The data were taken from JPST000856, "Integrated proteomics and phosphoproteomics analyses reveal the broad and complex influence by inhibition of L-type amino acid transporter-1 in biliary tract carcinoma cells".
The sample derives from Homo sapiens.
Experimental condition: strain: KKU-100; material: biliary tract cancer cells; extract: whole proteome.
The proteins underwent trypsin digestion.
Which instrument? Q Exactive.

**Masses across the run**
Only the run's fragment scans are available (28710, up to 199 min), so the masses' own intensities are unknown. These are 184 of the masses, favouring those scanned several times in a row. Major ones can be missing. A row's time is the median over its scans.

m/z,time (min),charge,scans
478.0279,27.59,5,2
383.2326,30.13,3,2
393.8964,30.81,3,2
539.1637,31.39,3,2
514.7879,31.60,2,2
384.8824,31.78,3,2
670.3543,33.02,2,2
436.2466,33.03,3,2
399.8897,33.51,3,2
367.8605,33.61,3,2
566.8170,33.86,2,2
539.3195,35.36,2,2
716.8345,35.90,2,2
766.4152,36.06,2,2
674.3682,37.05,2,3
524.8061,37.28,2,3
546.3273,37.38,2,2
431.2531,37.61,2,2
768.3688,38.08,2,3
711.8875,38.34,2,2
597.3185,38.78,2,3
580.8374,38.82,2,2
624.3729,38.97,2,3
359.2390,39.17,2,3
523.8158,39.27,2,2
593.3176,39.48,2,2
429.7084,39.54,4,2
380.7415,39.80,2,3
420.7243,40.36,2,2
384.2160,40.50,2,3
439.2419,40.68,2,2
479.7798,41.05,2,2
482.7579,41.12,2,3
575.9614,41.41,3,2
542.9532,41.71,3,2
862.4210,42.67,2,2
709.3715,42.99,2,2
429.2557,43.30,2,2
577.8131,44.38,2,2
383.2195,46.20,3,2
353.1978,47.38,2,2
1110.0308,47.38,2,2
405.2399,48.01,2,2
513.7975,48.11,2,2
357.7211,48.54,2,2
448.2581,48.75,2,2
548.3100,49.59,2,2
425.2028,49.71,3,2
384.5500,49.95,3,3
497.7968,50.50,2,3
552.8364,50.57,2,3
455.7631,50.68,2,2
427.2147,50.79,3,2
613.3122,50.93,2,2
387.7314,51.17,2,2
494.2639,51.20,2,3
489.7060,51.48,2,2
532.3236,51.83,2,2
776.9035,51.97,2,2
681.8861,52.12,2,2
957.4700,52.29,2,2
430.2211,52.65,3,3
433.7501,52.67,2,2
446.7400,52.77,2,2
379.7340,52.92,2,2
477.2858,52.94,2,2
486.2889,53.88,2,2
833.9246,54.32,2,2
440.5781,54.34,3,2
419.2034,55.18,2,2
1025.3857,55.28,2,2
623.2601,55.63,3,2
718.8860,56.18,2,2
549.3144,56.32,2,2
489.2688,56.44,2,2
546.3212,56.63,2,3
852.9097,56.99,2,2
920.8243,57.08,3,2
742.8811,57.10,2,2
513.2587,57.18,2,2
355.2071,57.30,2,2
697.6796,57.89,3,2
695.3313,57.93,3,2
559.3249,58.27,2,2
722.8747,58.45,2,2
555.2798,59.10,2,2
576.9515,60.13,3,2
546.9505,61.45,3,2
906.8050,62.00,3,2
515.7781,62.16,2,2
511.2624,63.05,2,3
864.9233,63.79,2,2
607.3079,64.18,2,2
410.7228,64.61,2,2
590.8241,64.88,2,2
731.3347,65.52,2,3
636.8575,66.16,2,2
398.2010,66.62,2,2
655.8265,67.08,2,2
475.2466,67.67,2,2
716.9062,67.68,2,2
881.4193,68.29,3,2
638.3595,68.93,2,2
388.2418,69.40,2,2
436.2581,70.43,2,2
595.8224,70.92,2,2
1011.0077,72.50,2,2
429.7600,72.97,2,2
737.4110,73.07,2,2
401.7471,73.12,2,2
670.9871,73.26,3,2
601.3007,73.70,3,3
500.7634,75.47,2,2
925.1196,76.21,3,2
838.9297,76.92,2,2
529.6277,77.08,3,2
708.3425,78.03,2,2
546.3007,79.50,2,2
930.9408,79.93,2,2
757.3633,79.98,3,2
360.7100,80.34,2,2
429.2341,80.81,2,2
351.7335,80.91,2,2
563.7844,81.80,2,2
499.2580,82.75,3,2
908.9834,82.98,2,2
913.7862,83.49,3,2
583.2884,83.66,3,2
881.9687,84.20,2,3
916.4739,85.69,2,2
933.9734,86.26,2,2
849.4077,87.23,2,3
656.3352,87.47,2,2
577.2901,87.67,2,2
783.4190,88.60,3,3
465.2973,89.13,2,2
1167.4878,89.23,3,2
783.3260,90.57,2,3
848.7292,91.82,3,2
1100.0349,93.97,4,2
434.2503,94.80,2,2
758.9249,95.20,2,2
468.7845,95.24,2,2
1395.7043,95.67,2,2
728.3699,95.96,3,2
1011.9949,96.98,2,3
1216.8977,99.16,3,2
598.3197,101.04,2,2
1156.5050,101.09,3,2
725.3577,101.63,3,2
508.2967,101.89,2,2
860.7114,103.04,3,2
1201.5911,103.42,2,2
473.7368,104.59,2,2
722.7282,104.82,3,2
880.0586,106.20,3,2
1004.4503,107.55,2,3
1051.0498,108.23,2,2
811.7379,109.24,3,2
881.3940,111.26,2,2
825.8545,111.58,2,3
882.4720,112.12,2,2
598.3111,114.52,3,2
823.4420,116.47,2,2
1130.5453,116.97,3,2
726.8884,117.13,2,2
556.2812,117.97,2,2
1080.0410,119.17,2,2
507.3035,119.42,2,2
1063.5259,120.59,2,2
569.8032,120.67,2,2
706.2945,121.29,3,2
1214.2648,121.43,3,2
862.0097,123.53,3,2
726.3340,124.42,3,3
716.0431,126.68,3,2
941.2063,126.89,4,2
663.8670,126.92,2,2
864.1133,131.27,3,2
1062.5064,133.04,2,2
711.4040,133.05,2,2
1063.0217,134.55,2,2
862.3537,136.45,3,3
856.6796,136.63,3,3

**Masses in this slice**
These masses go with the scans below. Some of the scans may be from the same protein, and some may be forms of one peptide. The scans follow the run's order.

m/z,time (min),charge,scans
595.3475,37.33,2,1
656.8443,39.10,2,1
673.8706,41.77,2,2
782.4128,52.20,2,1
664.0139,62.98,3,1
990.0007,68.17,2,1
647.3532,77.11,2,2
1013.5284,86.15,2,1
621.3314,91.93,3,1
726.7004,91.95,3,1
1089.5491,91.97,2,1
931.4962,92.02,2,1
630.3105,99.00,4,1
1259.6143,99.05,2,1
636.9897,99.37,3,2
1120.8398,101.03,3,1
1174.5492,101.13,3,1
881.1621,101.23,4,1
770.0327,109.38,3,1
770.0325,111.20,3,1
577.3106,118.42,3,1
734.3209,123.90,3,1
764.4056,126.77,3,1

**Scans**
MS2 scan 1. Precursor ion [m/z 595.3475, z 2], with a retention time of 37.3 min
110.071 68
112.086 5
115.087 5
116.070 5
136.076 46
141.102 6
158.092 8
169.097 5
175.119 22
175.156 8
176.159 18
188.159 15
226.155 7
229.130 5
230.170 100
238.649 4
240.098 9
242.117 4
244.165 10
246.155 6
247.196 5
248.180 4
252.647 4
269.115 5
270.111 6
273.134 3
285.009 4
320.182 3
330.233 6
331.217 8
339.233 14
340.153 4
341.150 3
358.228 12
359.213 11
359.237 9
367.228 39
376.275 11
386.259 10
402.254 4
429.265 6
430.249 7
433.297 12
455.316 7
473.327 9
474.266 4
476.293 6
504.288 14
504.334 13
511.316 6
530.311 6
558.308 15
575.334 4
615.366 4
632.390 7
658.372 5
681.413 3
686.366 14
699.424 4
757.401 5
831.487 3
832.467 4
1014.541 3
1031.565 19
Interpretation: [+229.1629]-QAQ[+0.9840]QAGK[+229.1629]
Probability correct: 0.55
Alternative assignments: [+229.1629]-Q[+0.9840]AQQAGK[+229.1629] (prob. 0.35)
Too few site-determining ions to place the modification firmly.
Protein: Enhancer of rudimentary homolog (ERH, P84090)
Fragment ions for the first candidate:
230.170: intact tag
558.308: b3
686.366: b4
504.334: y3
358.228: b1
433.297: y2
376.275: y1
632.390: y4
330.233: a1
429.265: b2
530.311: a3
658.372: a4
757.401: b5
615.366: y4-NH3
832.467: y6

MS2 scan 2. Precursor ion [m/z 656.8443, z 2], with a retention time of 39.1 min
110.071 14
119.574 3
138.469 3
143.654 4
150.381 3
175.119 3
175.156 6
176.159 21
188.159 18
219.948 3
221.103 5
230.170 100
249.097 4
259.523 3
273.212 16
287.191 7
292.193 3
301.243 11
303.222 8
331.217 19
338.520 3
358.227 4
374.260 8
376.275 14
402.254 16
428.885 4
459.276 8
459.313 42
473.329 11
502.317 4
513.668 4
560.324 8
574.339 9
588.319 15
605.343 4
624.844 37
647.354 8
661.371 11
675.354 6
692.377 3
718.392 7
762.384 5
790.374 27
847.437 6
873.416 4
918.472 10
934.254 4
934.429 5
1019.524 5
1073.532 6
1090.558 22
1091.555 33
Interpretation: [+229.1629]-TAGESDM[+15.9949]K[+229.1629]
Probability correct: 0.99
Protein: Very long chain fatty acid elongase 5 (ELOVL5, Q9NYP7)
Fragment ions:
230.170: intact tag
459.313: y2-CH4SO
624.844: p-CH4SO^2+
790.374: b6
331.217: b1
402.254: b2
588.319: b4
376.275: y1
661.371: y4-CH4SO
918.472: y7-CH4SO
574.339: y3-CH4SO
459.276: b3
374.260: a2
560.324: a4
303.222: a1
647.354: a5
847.437: y6-CH4SO
675.354: b5
762.384: a6
873.416: b7-CH4SO

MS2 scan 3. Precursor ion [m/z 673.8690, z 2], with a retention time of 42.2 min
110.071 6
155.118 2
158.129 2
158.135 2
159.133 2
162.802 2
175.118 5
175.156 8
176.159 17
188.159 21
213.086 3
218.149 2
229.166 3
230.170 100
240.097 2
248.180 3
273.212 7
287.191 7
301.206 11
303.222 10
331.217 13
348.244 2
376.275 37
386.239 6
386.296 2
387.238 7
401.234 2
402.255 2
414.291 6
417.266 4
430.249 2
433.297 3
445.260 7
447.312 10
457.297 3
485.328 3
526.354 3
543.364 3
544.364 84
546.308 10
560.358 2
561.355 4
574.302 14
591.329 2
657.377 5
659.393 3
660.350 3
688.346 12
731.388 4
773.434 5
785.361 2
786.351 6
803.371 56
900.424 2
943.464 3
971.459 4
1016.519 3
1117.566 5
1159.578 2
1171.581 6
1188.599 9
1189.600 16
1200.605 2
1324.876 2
Interpretation: [+229.1629]-TNENDPAK[+229.1629]
Probability correct: 0.99
Protein: Small ribosomal subunit protein mS29 (DAP3, P51398)
Fragment ions:
230.170: intact tag
544.364: y3
803.371: b5
376.275: y1
574.302: b3
331.217: b1
688.346: b4
447.312: y2
546.308: a3
303.222: a1
445.260: b2
786.351: b5-NH3
773.434: y5
971.459: b7
417.266: a2
660.350: a4
1016.519: y7
659.393: y4
943.464: a7
526.354: y3-H2O
213.086: DP internal
785.361: b5-H2O
900.424: b6

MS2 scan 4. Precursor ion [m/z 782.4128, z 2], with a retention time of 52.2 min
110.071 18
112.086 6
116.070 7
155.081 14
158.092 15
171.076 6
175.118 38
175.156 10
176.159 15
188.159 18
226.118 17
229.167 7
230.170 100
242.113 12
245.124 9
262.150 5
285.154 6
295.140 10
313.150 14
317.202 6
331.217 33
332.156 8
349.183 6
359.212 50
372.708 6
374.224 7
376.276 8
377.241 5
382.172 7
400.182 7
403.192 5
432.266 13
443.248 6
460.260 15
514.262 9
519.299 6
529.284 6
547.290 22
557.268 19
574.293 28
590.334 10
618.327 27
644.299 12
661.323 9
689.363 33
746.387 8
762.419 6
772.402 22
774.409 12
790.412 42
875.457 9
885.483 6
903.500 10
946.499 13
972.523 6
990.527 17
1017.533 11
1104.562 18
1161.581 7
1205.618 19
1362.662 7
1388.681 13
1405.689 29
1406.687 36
Interpretation: [+229.1629]-ETSAATLSPGASSR
Probability correct: 0.99
Protein: Testis-expressed protein 264 (TEX264, Q9Y6I9)
Fragment ions:
230.170: intact tag
359.212: b1
790.412: b6
175.118: y1
331.217: a1
689.363: b5
574.293: y6
618.327: b4
772.402: b6-H2O
547.290: b3
557.268: y6-NH3
1205.618: y13
1104.562: y12
226.118: PGA internal
990.527: b8
158.092: y1-NH3
460.260: b2
155.081: PG internal
313.150: SPGA internal
946.499: y10
432.266: a2
774.409: y8
644.299: y7-NH3
242.113: SPG internal
1017.533: y11
903.500: b7
590.334: a4
875.457: y9
245.124: y2-NH3
661.323: y7
332.156: y3-NH3
400.182: PGASS internal
762.419: a6
972.523: b8-H2O
885.483: b7-H2O
349.183: y3
112.086: imm R-NH3
519.299: a3
529.284: b3-H2O
262.150: y2
403.192: y4-NH3

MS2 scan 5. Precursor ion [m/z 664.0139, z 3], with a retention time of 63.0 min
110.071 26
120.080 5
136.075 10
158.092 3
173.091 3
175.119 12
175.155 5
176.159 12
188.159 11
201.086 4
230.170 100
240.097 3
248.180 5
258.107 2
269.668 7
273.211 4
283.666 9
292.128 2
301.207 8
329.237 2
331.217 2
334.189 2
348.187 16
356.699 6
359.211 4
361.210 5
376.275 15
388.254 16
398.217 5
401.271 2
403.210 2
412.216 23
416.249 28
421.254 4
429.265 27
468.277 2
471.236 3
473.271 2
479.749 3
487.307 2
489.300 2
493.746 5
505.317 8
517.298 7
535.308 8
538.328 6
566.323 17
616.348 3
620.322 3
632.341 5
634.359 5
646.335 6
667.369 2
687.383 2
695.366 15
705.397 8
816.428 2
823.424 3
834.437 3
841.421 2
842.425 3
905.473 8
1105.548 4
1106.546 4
Interpretation: [+229.1629]-AQHEQYVAEAEEK[+229.1629]
Probability correct: 0.99
Protein: CAP-Gly domain-containing linker protein 2 (CLIP2, Q9UDT6)
Fragment ions:
230.170: intact tag
429.265: b2
110.071: imm H
412.216: b5^2+
566.323: b3
348.187: b4^2+
376.275: y1
695.366: b4
136.075: imm Y
283.666: b3^2+
705.397: y4
505.317: y2
905.473: y6
301.207: b1
538.328: a3
493.746: b6^2+
634.359: y3
201.086: AE internal
273.211: a1
173.091: AE-CO internal
616.348: y3-H2O
823.424: b5
240.097: EQ-H2O internal
834.437: y5
487.307: y2-H2O
667.369: a4
687.383: y4-H2O
403.210: b5-H2O^2+
816.428: y5-H2O
258.107: EQ internal
292.128: QY internal
401.271: a2

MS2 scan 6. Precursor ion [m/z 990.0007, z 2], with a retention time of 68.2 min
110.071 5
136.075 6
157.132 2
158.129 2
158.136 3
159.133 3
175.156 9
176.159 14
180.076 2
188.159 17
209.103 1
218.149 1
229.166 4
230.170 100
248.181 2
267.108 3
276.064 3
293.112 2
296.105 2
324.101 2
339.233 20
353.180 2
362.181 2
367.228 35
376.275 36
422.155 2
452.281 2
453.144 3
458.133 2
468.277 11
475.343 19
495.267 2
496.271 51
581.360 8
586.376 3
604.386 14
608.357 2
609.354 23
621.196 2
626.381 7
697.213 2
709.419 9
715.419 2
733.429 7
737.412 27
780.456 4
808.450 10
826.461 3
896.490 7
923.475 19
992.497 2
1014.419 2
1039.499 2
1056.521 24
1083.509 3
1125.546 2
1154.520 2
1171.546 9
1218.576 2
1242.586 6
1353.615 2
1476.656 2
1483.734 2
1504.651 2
Interpretation: unassigned

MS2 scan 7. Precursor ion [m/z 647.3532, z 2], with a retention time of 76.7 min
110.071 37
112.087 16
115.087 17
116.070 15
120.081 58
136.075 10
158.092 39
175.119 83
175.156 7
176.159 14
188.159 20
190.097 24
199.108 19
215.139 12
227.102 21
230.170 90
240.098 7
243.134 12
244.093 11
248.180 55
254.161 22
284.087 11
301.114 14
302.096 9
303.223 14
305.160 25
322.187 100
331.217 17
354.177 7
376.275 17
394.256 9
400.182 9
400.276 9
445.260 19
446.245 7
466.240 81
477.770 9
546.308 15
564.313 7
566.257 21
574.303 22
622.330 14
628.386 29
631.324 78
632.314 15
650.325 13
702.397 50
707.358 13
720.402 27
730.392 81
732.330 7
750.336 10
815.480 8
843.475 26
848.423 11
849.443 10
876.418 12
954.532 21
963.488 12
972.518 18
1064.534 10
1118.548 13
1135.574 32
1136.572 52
Interpretation: [+229.1629]-TNEGVIEFR
Probability correct: 0.99
Protein: Serine/arginine-rich splicing factor 6 (SRSF6, Q13247)
Fragment ions:
322.187: y2
230.170: intact tag
175.119: y1
730.392: b5
631.324: b4
120.081: imm F
702.397: y6-H2O
158.092: y1-NH3
720.402: y6
843.475: b6
305.160: y2-NH3
574.303: b3
445.260: b2
972.518: b7
331.217: b1
112.087: imm R-NH3
546.308: a3
301.114: NEG internal
303.223: a1
243.134: IE internal
963.488: y8
215.139: IE-CO internal
244.093: NE internal
849.443: y7
400.182: NEGV internal
815.480: a6
564.313: y4

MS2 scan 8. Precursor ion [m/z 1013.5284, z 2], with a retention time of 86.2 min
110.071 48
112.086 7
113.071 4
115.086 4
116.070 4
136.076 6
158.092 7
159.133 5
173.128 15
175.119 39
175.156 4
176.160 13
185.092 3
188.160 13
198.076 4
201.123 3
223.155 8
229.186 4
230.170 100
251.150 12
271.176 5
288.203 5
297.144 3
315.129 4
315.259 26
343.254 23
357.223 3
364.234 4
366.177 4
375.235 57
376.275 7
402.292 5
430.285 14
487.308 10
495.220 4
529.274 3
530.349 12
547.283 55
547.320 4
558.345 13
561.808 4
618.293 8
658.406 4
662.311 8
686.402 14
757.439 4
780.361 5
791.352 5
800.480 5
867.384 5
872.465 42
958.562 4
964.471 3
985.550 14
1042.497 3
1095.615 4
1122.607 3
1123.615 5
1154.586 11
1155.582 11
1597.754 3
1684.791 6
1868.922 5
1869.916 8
Interpretation: [+229.1629]-LSGAQADLHIEDGDSIR
Probability correct: 0.99
Protein: Persulfide dioxygenase ETHE1, mitochondrial (ETHE1, O95571)
Fragment ions:
230.170: intact tag
375.235: y3
547.283: y5
110.071: imm H
872.465: b7
175.119: y1
315.259: a1
343.254: b1
173.128: SI-CO internal
430.285: b2
985.550: b8
686.402: b5
558.345: b4
530.349: a4
251.150: LH internal
1155.582: y10 isotope
1154.586: y10
487.308: b3
223.155: LH-CO internal
662.311: y6
158.092: y1-NH3
112.086: imm R-NH3
791.352: y7
402.292: a2
288.203: y2
271.176: y2-NH3
658.406: a5
561.808: b9^2+
495.220: HIED internal
364.234: LHI internal
366.177: DLH internal
315.129: QAD internal
757.439: b6
529.274: y5-H2O
357.223: y3-H2O
201.123: SI internal
1122.607: b9

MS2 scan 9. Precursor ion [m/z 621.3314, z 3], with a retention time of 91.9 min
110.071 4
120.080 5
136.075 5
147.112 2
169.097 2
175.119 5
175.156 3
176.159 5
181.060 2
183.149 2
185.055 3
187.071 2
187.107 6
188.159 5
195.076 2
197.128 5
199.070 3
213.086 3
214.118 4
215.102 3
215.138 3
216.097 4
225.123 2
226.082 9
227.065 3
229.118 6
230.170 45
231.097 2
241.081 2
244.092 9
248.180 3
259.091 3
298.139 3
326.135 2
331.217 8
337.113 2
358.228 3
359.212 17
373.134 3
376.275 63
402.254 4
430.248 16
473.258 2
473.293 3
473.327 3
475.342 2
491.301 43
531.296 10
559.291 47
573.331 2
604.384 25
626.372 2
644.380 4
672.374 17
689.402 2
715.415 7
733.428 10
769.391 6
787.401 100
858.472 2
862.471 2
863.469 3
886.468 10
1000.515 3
Interpretation: [+229.1629]-EAELDVNEELDK[+229.1629]
Probability correct: 0.99
Protein: Platelet-activating factor acetylhydrolase IB subunit beta (PAFAH1B1, P43034)
Fragment ions:
787.401: b5
376.275: y1
559.291: b3
230.170: intact tag
491.301: y2
604.384: y3
672.374: b4
359.212: b1
430.248: b2
531.296: a3
733.428: y4
886.468: b6
244.092: NE internal
226.082: NE-H2O internal
331.217: a1
715.415: y4-H2O
229.118: LD internal
769.391: b5-H2O
187.107: DV-CO internal
216.097: NE-CO internal
402.254: a2
214.118: VN internal
644.380: a4
473.293: y2-H2O
215.102: DV internal
1000.515: b7
259.091: EE internal
373.134: NEE internal
241.081: EE-H2O internal
858.472: a6
231.097: EE-CO internal
862.471: y5

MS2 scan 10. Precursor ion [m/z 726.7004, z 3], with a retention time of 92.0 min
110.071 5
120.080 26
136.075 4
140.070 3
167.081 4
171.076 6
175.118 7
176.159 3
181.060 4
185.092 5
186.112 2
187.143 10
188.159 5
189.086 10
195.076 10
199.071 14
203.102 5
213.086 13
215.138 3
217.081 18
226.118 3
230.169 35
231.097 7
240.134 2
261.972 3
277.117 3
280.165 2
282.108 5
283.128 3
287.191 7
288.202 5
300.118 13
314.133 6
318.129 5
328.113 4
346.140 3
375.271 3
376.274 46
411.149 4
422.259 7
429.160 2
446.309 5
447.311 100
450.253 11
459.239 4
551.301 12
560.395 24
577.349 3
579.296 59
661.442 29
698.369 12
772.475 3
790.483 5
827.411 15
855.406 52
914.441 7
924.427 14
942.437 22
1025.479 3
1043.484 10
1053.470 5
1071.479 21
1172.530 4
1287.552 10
Interpretation: [+229.1629]-GYEFESETDTETIAK[+229.1629]
Probability correct: 0.99
Protein: Glutamine--fructose-6-phosphate aminotransferase [isomerizing] 2 (GFPT2, O94808)
Fragment ions:
447.311: y2
579.296: b3
855.406: b5
376.274: y1
230.169: intact tag
661.442: y4
120.080: imm F
560.395: y3
942.437: b6
1071.479: b7
217.081: ES internal
827.411: a5
924.427: b6-H2O
199.071: ES-H2O internal
300.118: SET-H2O internal
213.086: ET-H2O internal
551.301: a3
450.253: b2
189.086: ES-CO internal
1043.484: a7
1287.552: b9
187.143: TI-CO internal
287.191: b1
422.259: a2
914.441: a6
231.097: ET internal
203.102: ET-CO internal
790.483: y5
1053.470: b7-H2O
318.129: SET internal
1172.530: b8
136.075: imm Y
772.475: y5-H2O
277.117: EF internal
215.138: TI internal

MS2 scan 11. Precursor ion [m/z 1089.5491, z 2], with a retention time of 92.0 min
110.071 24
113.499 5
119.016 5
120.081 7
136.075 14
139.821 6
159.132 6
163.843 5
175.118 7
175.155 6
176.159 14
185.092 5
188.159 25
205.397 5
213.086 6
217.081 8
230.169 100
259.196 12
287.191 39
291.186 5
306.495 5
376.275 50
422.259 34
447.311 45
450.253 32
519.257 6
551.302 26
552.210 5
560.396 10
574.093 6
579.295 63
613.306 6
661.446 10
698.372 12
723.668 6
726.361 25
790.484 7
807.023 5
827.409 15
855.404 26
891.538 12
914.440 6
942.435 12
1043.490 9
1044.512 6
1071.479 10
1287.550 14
Same neutral mass as scan 10, in a different charge state and at about the same time. The peaks in common include that scan's b6, b7, b9, y1, y2, y3, y4 and y5.
Interpretation: [+229.1629]-GYEFESETDTETIAK[+229.1629]
Probability correct: 0.99
Protein: Glutamine--fructose-6-phosphate aminotransferase [isomerizing] 2 (GFPT2, O94808)
Fragment ions:
230.169: intact tag
579.295: b3
376.275: y1
447.311: y2
287.191: b1
422.259: a2
450.253: b2
855.404: b5
551.302: a3
726.361: b4
827.409: a5
136.075: imm Y
1287.550: b9
259.196: a1
698.372: a4
942.435: b6
891.538: y6
560.396: y3
661.446: y4
1071.479: b7
1043.490: a7
217.081: ES internal
120.081: imm F
790.484: y5
914.440: a6

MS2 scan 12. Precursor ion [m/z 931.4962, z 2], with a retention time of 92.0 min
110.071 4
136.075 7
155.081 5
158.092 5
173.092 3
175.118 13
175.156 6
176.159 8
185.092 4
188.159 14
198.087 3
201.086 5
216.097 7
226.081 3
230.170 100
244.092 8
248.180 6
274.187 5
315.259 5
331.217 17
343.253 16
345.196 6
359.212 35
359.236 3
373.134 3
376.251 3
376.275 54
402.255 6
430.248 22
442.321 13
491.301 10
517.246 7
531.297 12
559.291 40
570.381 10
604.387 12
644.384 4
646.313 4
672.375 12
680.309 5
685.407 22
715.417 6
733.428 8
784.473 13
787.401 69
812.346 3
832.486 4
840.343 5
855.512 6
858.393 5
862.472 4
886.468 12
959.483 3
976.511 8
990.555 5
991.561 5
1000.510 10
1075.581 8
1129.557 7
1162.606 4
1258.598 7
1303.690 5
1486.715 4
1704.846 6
The same neutral mass as scan 9, in a different charge state and at about the same time. Recurring here: that scan's b5, b6, b7, y1, y2, y3, y4 and y5.
Interpretation: [+229.1629]-EAELDVNEELDK[+229.1629]
Probability correct: 0.99
Protein: Platelet-activating factor acetylhydrolase IB subunit beta (PAFAH1B1, P43034)
Fragment ions:
230.170: intact tag
787.401: b5
376.275: y1
559.291: b3
359.212: b1
430.248: b2
331.217: a1
531.297: a3
672.375: b4
604.387: y3
886.468: b6
491.301: y2
1000.510: b7
976.511: y6
733.428: y4
1075.581: y7
244.092: NE internal
216.097: NE-CO internal
1258.598: b9
1129.557: b8
402.255: a2
715.417: y4-H2O
201.086: AE internal
1303.690: y9
644.384: a4
862.472: y5
1486.715: b11
373.134: NEE internal
959.483: y6-NH3
173.092: AE-CO internal
226.081: NE-H2O internal

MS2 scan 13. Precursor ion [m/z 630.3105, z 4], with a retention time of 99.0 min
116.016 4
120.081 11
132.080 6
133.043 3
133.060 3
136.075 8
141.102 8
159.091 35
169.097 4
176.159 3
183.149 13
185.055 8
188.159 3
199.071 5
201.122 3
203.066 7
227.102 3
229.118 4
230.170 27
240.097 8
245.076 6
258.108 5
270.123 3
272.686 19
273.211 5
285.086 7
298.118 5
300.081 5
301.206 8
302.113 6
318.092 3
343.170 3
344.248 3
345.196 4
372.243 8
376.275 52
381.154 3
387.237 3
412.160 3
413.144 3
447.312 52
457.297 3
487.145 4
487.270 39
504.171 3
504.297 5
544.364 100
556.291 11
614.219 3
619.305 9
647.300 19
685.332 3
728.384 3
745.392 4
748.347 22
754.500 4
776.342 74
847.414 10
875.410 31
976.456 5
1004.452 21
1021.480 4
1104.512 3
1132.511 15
Interpretation: [+229.1629]-AADC[+57.0215]EVEQWDSDEPIPAK[+229.1629]
Probability correct: 0.99
Protein: Glyoxylate reductase/hydroxypyruvate reductase (GRHPR, Q9UBQ7)
Fragment ions:
544.364: y3
776.342: b5
447.312: y2
376.275: y1
487.270: b3
159.091: imm W
875.410: b6
230.170: intact tag
748.347: a5
1004.452: b7
272.686: y3^2+
647.300: b4
1132.511: b8
847.414: a6
619.305: a4
240.097: EQ-H2O internal
141.102: PA-CO internal
301.206: b1
372.243: b2
185.055: DS-H2O internal
203.066: DS internal
302.113: WD internal
245.076: DE internal
258.108: EQ internal
976.456: a7
273.211: a1
300.081: DSD-H2O internal
229.118: EV internal
754.500: y5
169.097: PA internal
1104.512: a8
133.043: imm C(cam)
227.102: EP internal
201.122: EV-CO internal
504.171: DC[+57.0215]EV internal
318.092: DSD internal
344.248: a2

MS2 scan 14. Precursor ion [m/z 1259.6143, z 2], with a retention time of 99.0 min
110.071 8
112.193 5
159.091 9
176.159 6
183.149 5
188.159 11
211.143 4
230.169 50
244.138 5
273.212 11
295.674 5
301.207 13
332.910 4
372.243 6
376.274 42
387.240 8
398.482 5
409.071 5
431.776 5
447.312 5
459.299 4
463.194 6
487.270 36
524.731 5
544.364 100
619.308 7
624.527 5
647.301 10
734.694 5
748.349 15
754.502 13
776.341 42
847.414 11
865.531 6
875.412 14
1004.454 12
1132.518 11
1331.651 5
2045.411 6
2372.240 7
The same neutral mass as scan 13, in a different charge state and at about the same time. Recurring here: scan 13's b5, b6, b7, b8, y1, y2, y3 and y5.
Interpretation: [+229.1629]-AADC[+57.0215]EVEQWDSDEPIPAK[+229.1629]
Probability correct: 0.99
Protein: Glyoxylate reductase/hydroxypyruvate reductase (GRHPR, Q9UBQ7)
Fragment ions:
544.364: y3
230.169: intact tag
376.274: y1
776.341: b5
487.270: b3
748.349: a5
875.412: b6
301.207: b1
754.502: y5
1004.454: b7
273.212: a1
847.414: a6
1132.518: b8
647.301: b4
159.091: imm W
619.308: a4
372.243: b2
865.531: y6-H2O
447.312: y2
183.149: PI-CO internal
211.143: PI internal

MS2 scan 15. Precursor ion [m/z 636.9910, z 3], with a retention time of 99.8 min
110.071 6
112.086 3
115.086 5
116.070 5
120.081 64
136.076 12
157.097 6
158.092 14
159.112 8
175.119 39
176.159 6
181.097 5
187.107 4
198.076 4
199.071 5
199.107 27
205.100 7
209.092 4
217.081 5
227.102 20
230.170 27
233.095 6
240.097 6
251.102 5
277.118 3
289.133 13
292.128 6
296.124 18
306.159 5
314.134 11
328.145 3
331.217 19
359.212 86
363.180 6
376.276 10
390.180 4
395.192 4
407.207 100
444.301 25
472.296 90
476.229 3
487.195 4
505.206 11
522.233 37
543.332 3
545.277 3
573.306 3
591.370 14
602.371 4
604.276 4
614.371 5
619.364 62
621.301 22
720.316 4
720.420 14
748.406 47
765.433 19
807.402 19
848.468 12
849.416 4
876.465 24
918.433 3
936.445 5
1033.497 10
Interpretation: [+229.1629]-EIFEQPESVVN[+0.9840]TMR
Probability correct: 0.99
Protein: Glutamine--fructose-6-phosphate aminotransferase [isomerizing] 1 (GFPT1, Q06210)
Fragment ions:
407.207: y3
472.296: b2
359.212: b1
120.081: imm F
619.364: b3
748.406: b4
175.119: y1
522.233: y4
230.170: intact tag
199.107: PE-CO internal
444.301: a2
876.465: b5
621.301: y5
227.102: PE internal
807.402: y7
331.217: a1
296.124: PES-H2O internal
158.092: y1-NH3
591.370: a3
289.133: y2-NH3
848.468: a5
314.134: PES internal
505.206: y4-NH3
1033.497: y9
159.112: SV-CO internal
205.100: TM-CO internal
233.095: TM internal
217.081: ES internal
199.071: ES-H2O internal
306.159: y2
936.445: y8
187.107: SV internal
390.180: y3-NH3
209.092: PE-H2O internal
604.276: y5-NH3
918.433: y8-H2O
277.118: FE internal
112.086: imm R-NH3

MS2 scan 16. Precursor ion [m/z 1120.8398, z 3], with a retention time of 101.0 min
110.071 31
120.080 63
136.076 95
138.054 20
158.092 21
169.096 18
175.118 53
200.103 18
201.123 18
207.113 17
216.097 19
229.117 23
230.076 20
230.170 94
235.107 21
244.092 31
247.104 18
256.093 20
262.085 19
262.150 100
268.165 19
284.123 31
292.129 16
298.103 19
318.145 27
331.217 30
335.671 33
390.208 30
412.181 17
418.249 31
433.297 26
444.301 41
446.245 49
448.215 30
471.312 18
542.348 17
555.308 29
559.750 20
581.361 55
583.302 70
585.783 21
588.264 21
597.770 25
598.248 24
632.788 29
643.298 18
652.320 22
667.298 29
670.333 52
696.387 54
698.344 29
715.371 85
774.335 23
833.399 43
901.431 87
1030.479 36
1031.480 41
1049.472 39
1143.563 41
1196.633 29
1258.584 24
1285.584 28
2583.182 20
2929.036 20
Interpretation: [+229.1629]-SEHSYSESGASGSSFEELDLEGEGPLGESR as its M+2 isotope
Probability correct: 0.90
Protein: Testis-expressed protein 264 (TEX264, Q9Y6I9)
Fragment ions:
262.150: y2
136.076: imm Y
230.170: intact tag
901.431: y9
715.371: y7
583.302: b3
120.080: imm F
175.118: y1
670.333: b4
446.245: b2
833.399: b5
1143.563: y11
1031.480: y10 isotope
1049.472: b7
1030.479: y10
335.671: b4^2+
284.123: EGP internal
110.071: imm H
244.092: GEG internal
418.249: a2
448.215: y4
667.298: b11-H2O^2+
632.788: b10^2+
555.308: a3
698.344: y7-NH3
1258.584: y12
229.117: LD internal
652.320: b4-H2O
158.092: y1-NH3
235.107: SF internal
588.264: b9-H2O^2+
559.750: b8-H2O^2+
216.097: y4-NH3^2+
268.165: GPL internal
201.123: LD-CO internal
207.113: SF-CO internal

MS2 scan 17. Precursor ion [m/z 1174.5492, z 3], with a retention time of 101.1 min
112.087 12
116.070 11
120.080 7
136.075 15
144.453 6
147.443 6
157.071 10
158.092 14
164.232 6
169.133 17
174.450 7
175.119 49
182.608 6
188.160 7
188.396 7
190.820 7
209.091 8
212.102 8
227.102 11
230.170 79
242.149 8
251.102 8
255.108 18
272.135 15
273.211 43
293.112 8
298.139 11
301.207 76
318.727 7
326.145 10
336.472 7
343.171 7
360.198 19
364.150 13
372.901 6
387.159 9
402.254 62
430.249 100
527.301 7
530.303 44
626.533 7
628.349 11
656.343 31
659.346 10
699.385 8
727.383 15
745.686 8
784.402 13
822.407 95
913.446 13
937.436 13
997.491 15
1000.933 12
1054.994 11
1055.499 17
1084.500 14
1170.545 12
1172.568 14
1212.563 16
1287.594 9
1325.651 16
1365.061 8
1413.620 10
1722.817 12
Interpretation: [+229.1629]-AEPEAGEEQAGDDRDSGGPVLQFDYEAVANR
Probability correct: 0.99
Protein: Ribosomal RNA processing protein 1 homolog A (RRP1, P56182)
Fragment ions:
430.249: b2
822.407: y7
230.170: intact tag
301.207: b1
402.254: a2
175.119: y1
530.303: y5
273.211: a1
656.343: b4
360.198: y3
1055.499: y19^2+ isotope
1325.651: y11
1212.563: y10
997.491: y18^2+
727.383: b5
272.135: y2-NH3
136.075: imm Y
158.092: y1-NH3
1084.500: y9
937.436: y8
784.402: b6
364.150: YEA internal
913.446: b7
1170.545: b9
1000.933: b18^2+
112.087: imm R-NH3
1054.994: y19^2+
628.349: a4
298.139: PEA internal
227.102: EP internal
659.346: y6
1413.620: b12
387.159: DDR internal
209.091: EP-H2O internal
212.102: GGP internal
293.112: YE internal
242.149: LQ internal
699.385: a5
120.080: imm F
343.171: y3-NH3
527.301: b3

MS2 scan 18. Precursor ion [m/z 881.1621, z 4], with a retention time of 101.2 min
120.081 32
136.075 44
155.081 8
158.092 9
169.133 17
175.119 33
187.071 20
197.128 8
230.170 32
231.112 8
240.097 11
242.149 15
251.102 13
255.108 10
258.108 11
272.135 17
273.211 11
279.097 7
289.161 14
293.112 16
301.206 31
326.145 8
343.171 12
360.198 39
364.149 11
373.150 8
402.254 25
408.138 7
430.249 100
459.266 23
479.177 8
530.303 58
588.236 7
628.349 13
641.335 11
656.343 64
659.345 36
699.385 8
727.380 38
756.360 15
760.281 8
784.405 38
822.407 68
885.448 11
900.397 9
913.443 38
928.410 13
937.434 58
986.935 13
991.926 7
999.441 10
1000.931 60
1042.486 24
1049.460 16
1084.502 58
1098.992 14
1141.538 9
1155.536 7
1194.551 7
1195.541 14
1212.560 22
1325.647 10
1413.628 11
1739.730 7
The same neutral mass as scan 17, in a different charge state and at about the same time. Recurring here: scan 17's y3, y5, y6, y7, y8, y9, y10 and y11.
Interpretation: [+229.1629]-AEPEAGEEQAGDDRDSGGPVLQFDYEAVANR
Probability correct: 0.99
Protein: Ribosomal RNA processing protein 1 homolog A (RRP1, P56182)
Fragment ions:
430.249: b2
822.407: y7
656.343: b4
1000.931: b18^2+
937.434: y8
1084.502: y9
530.303: y5
136.075: imm Y
360.198: y3
727.380: b5
913.443: b7
784.405: b6
659.345: y6
175.119: y1
120.081: imm F
230.170: intact tag
301.206: b1
402.254: a2
1042.486: b8
459.266: y4
1212.560: y10
187.071: GE internal
272.135: y2-NH3
169.133: PV-CO internal
1049.460: b19^2+
293.112: YE internal
242.149: LQ internal
289.161: y2
1098.992: b20^2+
1195.541: y10-NH3
251.102: DY-CO internal
628.349: a4
343.171: y3-NH3
240.097: EQ-H2O internal
641.335: y6-H2O
364.149: YEA internal
258.108: EQ internal
885.448: a7
1413.628: b12
273.211: a1
1325.647: y11
158.092: y1-NH3
900.397: b15^2+
479.177: DYEA internal
699.385: a5
155.081: GP internal
197.128: PV internal
991.926: b18-H2O^2+
1155.536: b21^2+
279.097: DY internal
408.138: DYE internal
1194.551: y10-H2O

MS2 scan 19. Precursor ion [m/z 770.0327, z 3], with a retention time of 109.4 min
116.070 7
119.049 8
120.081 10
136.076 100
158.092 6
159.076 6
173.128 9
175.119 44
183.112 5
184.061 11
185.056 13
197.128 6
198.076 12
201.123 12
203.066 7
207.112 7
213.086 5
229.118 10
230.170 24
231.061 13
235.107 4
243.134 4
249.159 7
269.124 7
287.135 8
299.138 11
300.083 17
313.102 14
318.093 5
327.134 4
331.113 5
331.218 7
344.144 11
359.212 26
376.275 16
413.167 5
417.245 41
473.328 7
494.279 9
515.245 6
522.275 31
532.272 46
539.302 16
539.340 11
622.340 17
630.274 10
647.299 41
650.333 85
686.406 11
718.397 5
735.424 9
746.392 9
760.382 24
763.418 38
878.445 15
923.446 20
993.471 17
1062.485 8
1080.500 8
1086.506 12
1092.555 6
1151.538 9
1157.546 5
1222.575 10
Interpretation: [+229.1629]-EYQLN[+0.9840]DSAAYYLN[+0.9840]DLER
Probability correct: 0.99
Protein: Guanine nucleotide-binding protein G(i) subunit alpha-2 (GNAI2, P04899)
Fragment ions:
136.076: imm Y
650.333: b3
532.272: y4
175.119: y1
647.299: y5
417.245: y3
763.418: b4
522.275: b2
359.212: b1
230.170: intact tag
760.382: y6
923.446: y7
993.471: b6
622.340: a3
300.083: N[+0.9840]DS-H2O internal
878.445: b5
185.056: DS-H2O internal
231.061: N[+0.9840]D internal
201.123: LN[+0.9840]-CO internal
1086.506: y8
299.138: YY-CO internal
344.144: LN[+0.9840]D internal
229.118: LN[+0.9840] internal
1222.575: b9
630.274: y5-NH3
494.279: a2
1151.538: b8
735.424: a4
746.392: b4-NH3
287.135: y2-NH3
1080.500: b7
1062.485: b7-H2O
331.218: a1
207.112: AY-CO internal
203.066: DS internal
158.092: y1-NH3
515.245: y4-NH3
159.076: SA internal
318.093: N[+0.9840]DS internal
1157.546: y9
243.134: LE internal
327.134: YY internal
235.107: AY internal

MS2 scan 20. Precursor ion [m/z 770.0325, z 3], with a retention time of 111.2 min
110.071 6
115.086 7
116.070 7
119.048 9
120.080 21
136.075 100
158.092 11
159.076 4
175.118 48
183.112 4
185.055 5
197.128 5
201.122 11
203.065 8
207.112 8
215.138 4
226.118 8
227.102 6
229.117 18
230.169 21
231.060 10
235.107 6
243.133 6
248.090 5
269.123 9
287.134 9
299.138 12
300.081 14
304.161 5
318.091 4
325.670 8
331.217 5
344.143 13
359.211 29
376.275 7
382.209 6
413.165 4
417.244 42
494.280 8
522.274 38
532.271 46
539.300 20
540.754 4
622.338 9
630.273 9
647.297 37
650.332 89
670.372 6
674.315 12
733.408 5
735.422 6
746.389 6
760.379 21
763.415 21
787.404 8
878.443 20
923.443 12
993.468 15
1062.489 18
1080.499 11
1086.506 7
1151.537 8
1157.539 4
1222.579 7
Same precursor as scan 19, but 2 min later. The peaks in common include that scan's y1, y3, y4, y5, y6, y7, y8 and y9.
Interpretation: [+229.1629]-EYQLN[+0.9840]DSAAYYLN[+0.9840]DLER
Probability correct: 0.99
Protein: Guanine nucleotide-binding protein G(i) subunit alpha-2 (GNAI2, P04899)
Fragment ions:
136.075: imm Y
650.332: b3
175.118: y1
532.271: y4
417.244: y3
522.274: b2
647.297: y5
359.211: b1
763.415: b4
760.379: y6
230.169: intact tag
878.443: b5
229.117: LN[+0.9840] internal
1062.489: b7-H2O
993.468: b6
300.081: N[+0.9840]DS-H2O internal
344.143: LN[+0.9840]D internal
923.443: y7
1080.499: b7
201.122: LN[+0.9840]-CO internal
158.092: y1-NH3
231.060: N[+0.9840]D internal
630.273: y5-NH3
287.134: y2-NH3
622.338: a3
207.112: AY-CO internal
1151.537: b8
494.280: a2
203.065: DS internal
1086.506: y8
1222.579: b9
243.133: LE internal
735.422: a4
746.389: b4-NH3
235.107: AY internal
331.217: a1
304.161: y2
185.055: DS-H2O internal
1157.539: y9
318.091: N[+0.9840]DS internal
159.076: SA internal
215.138: LE-CO internal

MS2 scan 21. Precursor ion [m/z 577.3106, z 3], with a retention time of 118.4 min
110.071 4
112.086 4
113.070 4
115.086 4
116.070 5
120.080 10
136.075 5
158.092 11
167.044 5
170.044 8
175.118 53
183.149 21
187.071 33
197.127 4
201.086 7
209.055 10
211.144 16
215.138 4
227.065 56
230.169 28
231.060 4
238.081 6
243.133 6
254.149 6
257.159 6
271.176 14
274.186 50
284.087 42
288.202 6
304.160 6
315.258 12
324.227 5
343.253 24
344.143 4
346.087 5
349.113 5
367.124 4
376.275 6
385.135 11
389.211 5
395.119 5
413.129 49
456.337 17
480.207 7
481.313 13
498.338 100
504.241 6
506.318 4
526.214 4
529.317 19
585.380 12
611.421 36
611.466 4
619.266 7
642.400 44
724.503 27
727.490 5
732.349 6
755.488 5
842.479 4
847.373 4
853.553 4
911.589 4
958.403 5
Interpretation: [+229.1629]-IIEGLQDLDDDVR
Probability correct: 0.99
Protein: TATA-binding protein-associated factor 172 (BTAF1, O14981)
Fragment ions:
175.118: y1
274.186: y2
642.400: b4
230.169: intact tag
343.253: b1
456.337: b2
585.380: b3
315.258: a1
158.092: y1-NH3
619.266: y5
504.241: y4
732.349: y6
257.159: y2-NH3
727.490: a5
389.211: y3
346.087: DDD internal
958.403: y8-NH3
755.488: b5
847.373: y7
112.086: imm R-NH3
344.143: DLD internal

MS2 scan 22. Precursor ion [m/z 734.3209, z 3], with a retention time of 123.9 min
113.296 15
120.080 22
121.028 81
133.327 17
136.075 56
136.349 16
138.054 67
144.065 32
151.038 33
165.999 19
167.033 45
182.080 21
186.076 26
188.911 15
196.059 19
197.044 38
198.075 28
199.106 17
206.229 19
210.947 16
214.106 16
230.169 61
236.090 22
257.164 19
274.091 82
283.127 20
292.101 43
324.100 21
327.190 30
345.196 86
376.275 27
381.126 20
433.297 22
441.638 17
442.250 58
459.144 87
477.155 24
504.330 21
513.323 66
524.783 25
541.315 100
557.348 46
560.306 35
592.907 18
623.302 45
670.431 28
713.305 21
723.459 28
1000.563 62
Interpretation: no confident match

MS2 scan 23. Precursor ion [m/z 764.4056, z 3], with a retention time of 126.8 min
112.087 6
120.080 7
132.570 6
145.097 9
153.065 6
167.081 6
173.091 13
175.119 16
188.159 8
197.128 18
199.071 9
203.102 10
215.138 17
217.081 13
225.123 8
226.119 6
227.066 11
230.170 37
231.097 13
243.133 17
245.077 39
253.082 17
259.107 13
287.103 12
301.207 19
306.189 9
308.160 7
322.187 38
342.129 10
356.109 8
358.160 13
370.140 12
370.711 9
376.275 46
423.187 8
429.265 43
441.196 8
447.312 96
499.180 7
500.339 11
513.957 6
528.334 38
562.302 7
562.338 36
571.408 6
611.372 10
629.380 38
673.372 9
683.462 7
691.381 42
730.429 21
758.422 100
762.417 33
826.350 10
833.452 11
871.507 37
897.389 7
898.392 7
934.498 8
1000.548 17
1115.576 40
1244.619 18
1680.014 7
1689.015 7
Interpretation: [+229.1629]-AQVTELEDELTAAEDAK[+229.1629]
Probability correct: 0.99
Protein: Myosin-14 (MYH14, Q7Z406)
Fragment ions:
758.422: b5
447.312: y2
376.275: y1
429.265: b2
691.381: y4
1115.576: b8
245.077: ED internal
629.380: b4
528.334: b3
230.170: intact tag
871.507: b6
562.338: y3
762.417: y5
730.429: a5
301.207: b1
197.128: LT-H2O internal
1244.619: b9
1000.548: b7
215.138: LT internal
243.133: EL internal
231.097: TE internal
358.160: LED internal
217.081: ED-CO internal
173.091: TA internal
227.066: ED-H2O internal
500.339: a3
833.452: y6
203.102: TE-CO internal
611.372: b4-H2O
145.097: TA-CO internal
673.372: y4-H2O
934.498: y7
225.123: EL-H2O internal

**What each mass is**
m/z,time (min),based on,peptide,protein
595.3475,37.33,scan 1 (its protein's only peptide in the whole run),[+229.1629]-QAQ[+0.9840]QAGK[+229.1629] (site uncertain),ERH (rests on one peptide)
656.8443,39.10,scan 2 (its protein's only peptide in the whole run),[+229.1629]-TAGESDM[+15.9949]K[+229.1629],ELOVL5 (rests on one peptide)
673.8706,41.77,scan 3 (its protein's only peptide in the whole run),[+229.1629]-TNENDPAK[+229.1629],DAP3 (rests on one peptide)
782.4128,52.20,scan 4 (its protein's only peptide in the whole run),[+229.1629]-ETSAATLSPGASSR,TEX264 (rests on one peptide)
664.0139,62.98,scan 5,[+229.1629]-AQHEQYVAEAEEK[+229.1629],CLIP2
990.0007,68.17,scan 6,not assigned,-
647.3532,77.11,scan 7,[+229.1629]-TNEGVIEFR,SRSF6
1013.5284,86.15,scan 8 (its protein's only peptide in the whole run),[+229.1629]-LSGAQADLHIEDGDSIR,ETHE1 (rests on one peptide)
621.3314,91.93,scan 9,[+229.1629]-EAELDVNEELDK[+229.1629],PAFAH1B1
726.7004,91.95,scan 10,[+229.1629]-GYEFESETDTETIAK[+229.1629],GFPT2
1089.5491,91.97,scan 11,[+229.1629]-GYEFESETDTETIAK[+229.1629],GFPT2
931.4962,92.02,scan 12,[+229.1629]-EAELDVNEELDK[+229.1629],PAFAH1B1
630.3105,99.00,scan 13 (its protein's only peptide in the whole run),[+229.1629]-AADC[+57.0215]EVEQWDSDEPIPAK[+229.1629],GRHPR (rests on one peptide)
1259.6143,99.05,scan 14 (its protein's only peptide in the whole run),[+229.1629]-AADC[+57.0215]EVEQWDSDEPIPAK[+229.1629],GRHPR (rests on one peptide)
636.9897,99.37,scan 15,[+229.1629]-EIFEQPESVVN[+0.9840]TMR,GFPT1
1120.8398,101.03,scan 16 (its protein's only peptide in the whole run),[+229.1629]-SEHSYSESGASGSSFEELDLEGEGPLGESR as its M+2 isotope,TEX264 (rests on one peptide)
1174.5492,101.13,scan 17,[+229.1629]-AEPEAGEEQAGDDRDSGGPVLQFDYEAVANR,RRP1
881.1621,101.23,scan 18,[+229.1629]-AEPEAGEEQAGDDRDSGGPVLQFDYEAVANR,RRP1
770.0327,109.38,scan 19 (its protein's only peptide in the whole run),[+229.1629]-EYQLN[+0.9840]DSAAYYLN[+0.9840]DLER,GNAI2 (rests on one peptide)
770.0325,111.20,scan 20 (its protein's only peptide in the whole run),[+229.1629]-EYQLN[+0.9840]DSAAYYLN[+0.9840]DLER,GNAI2 (rests on one peptide)
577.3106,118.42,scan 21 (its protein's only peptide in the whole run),[+229.1629]-IIEGLQDLDDDVR,BTAF1 (rests on one peptide)
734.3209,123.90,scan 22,not assigned,-
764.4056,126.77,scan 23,[+229.1629]-AQVTELEDELTAAEDAK[+229.1629],MYH14

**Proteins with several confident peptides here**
- Scans 4 and 16: 2 peptides of Testis-expressed protein 264 (TEX264, Q9Y6I9). These scans cover residues 237-250 and 259-288 of its 313 residues.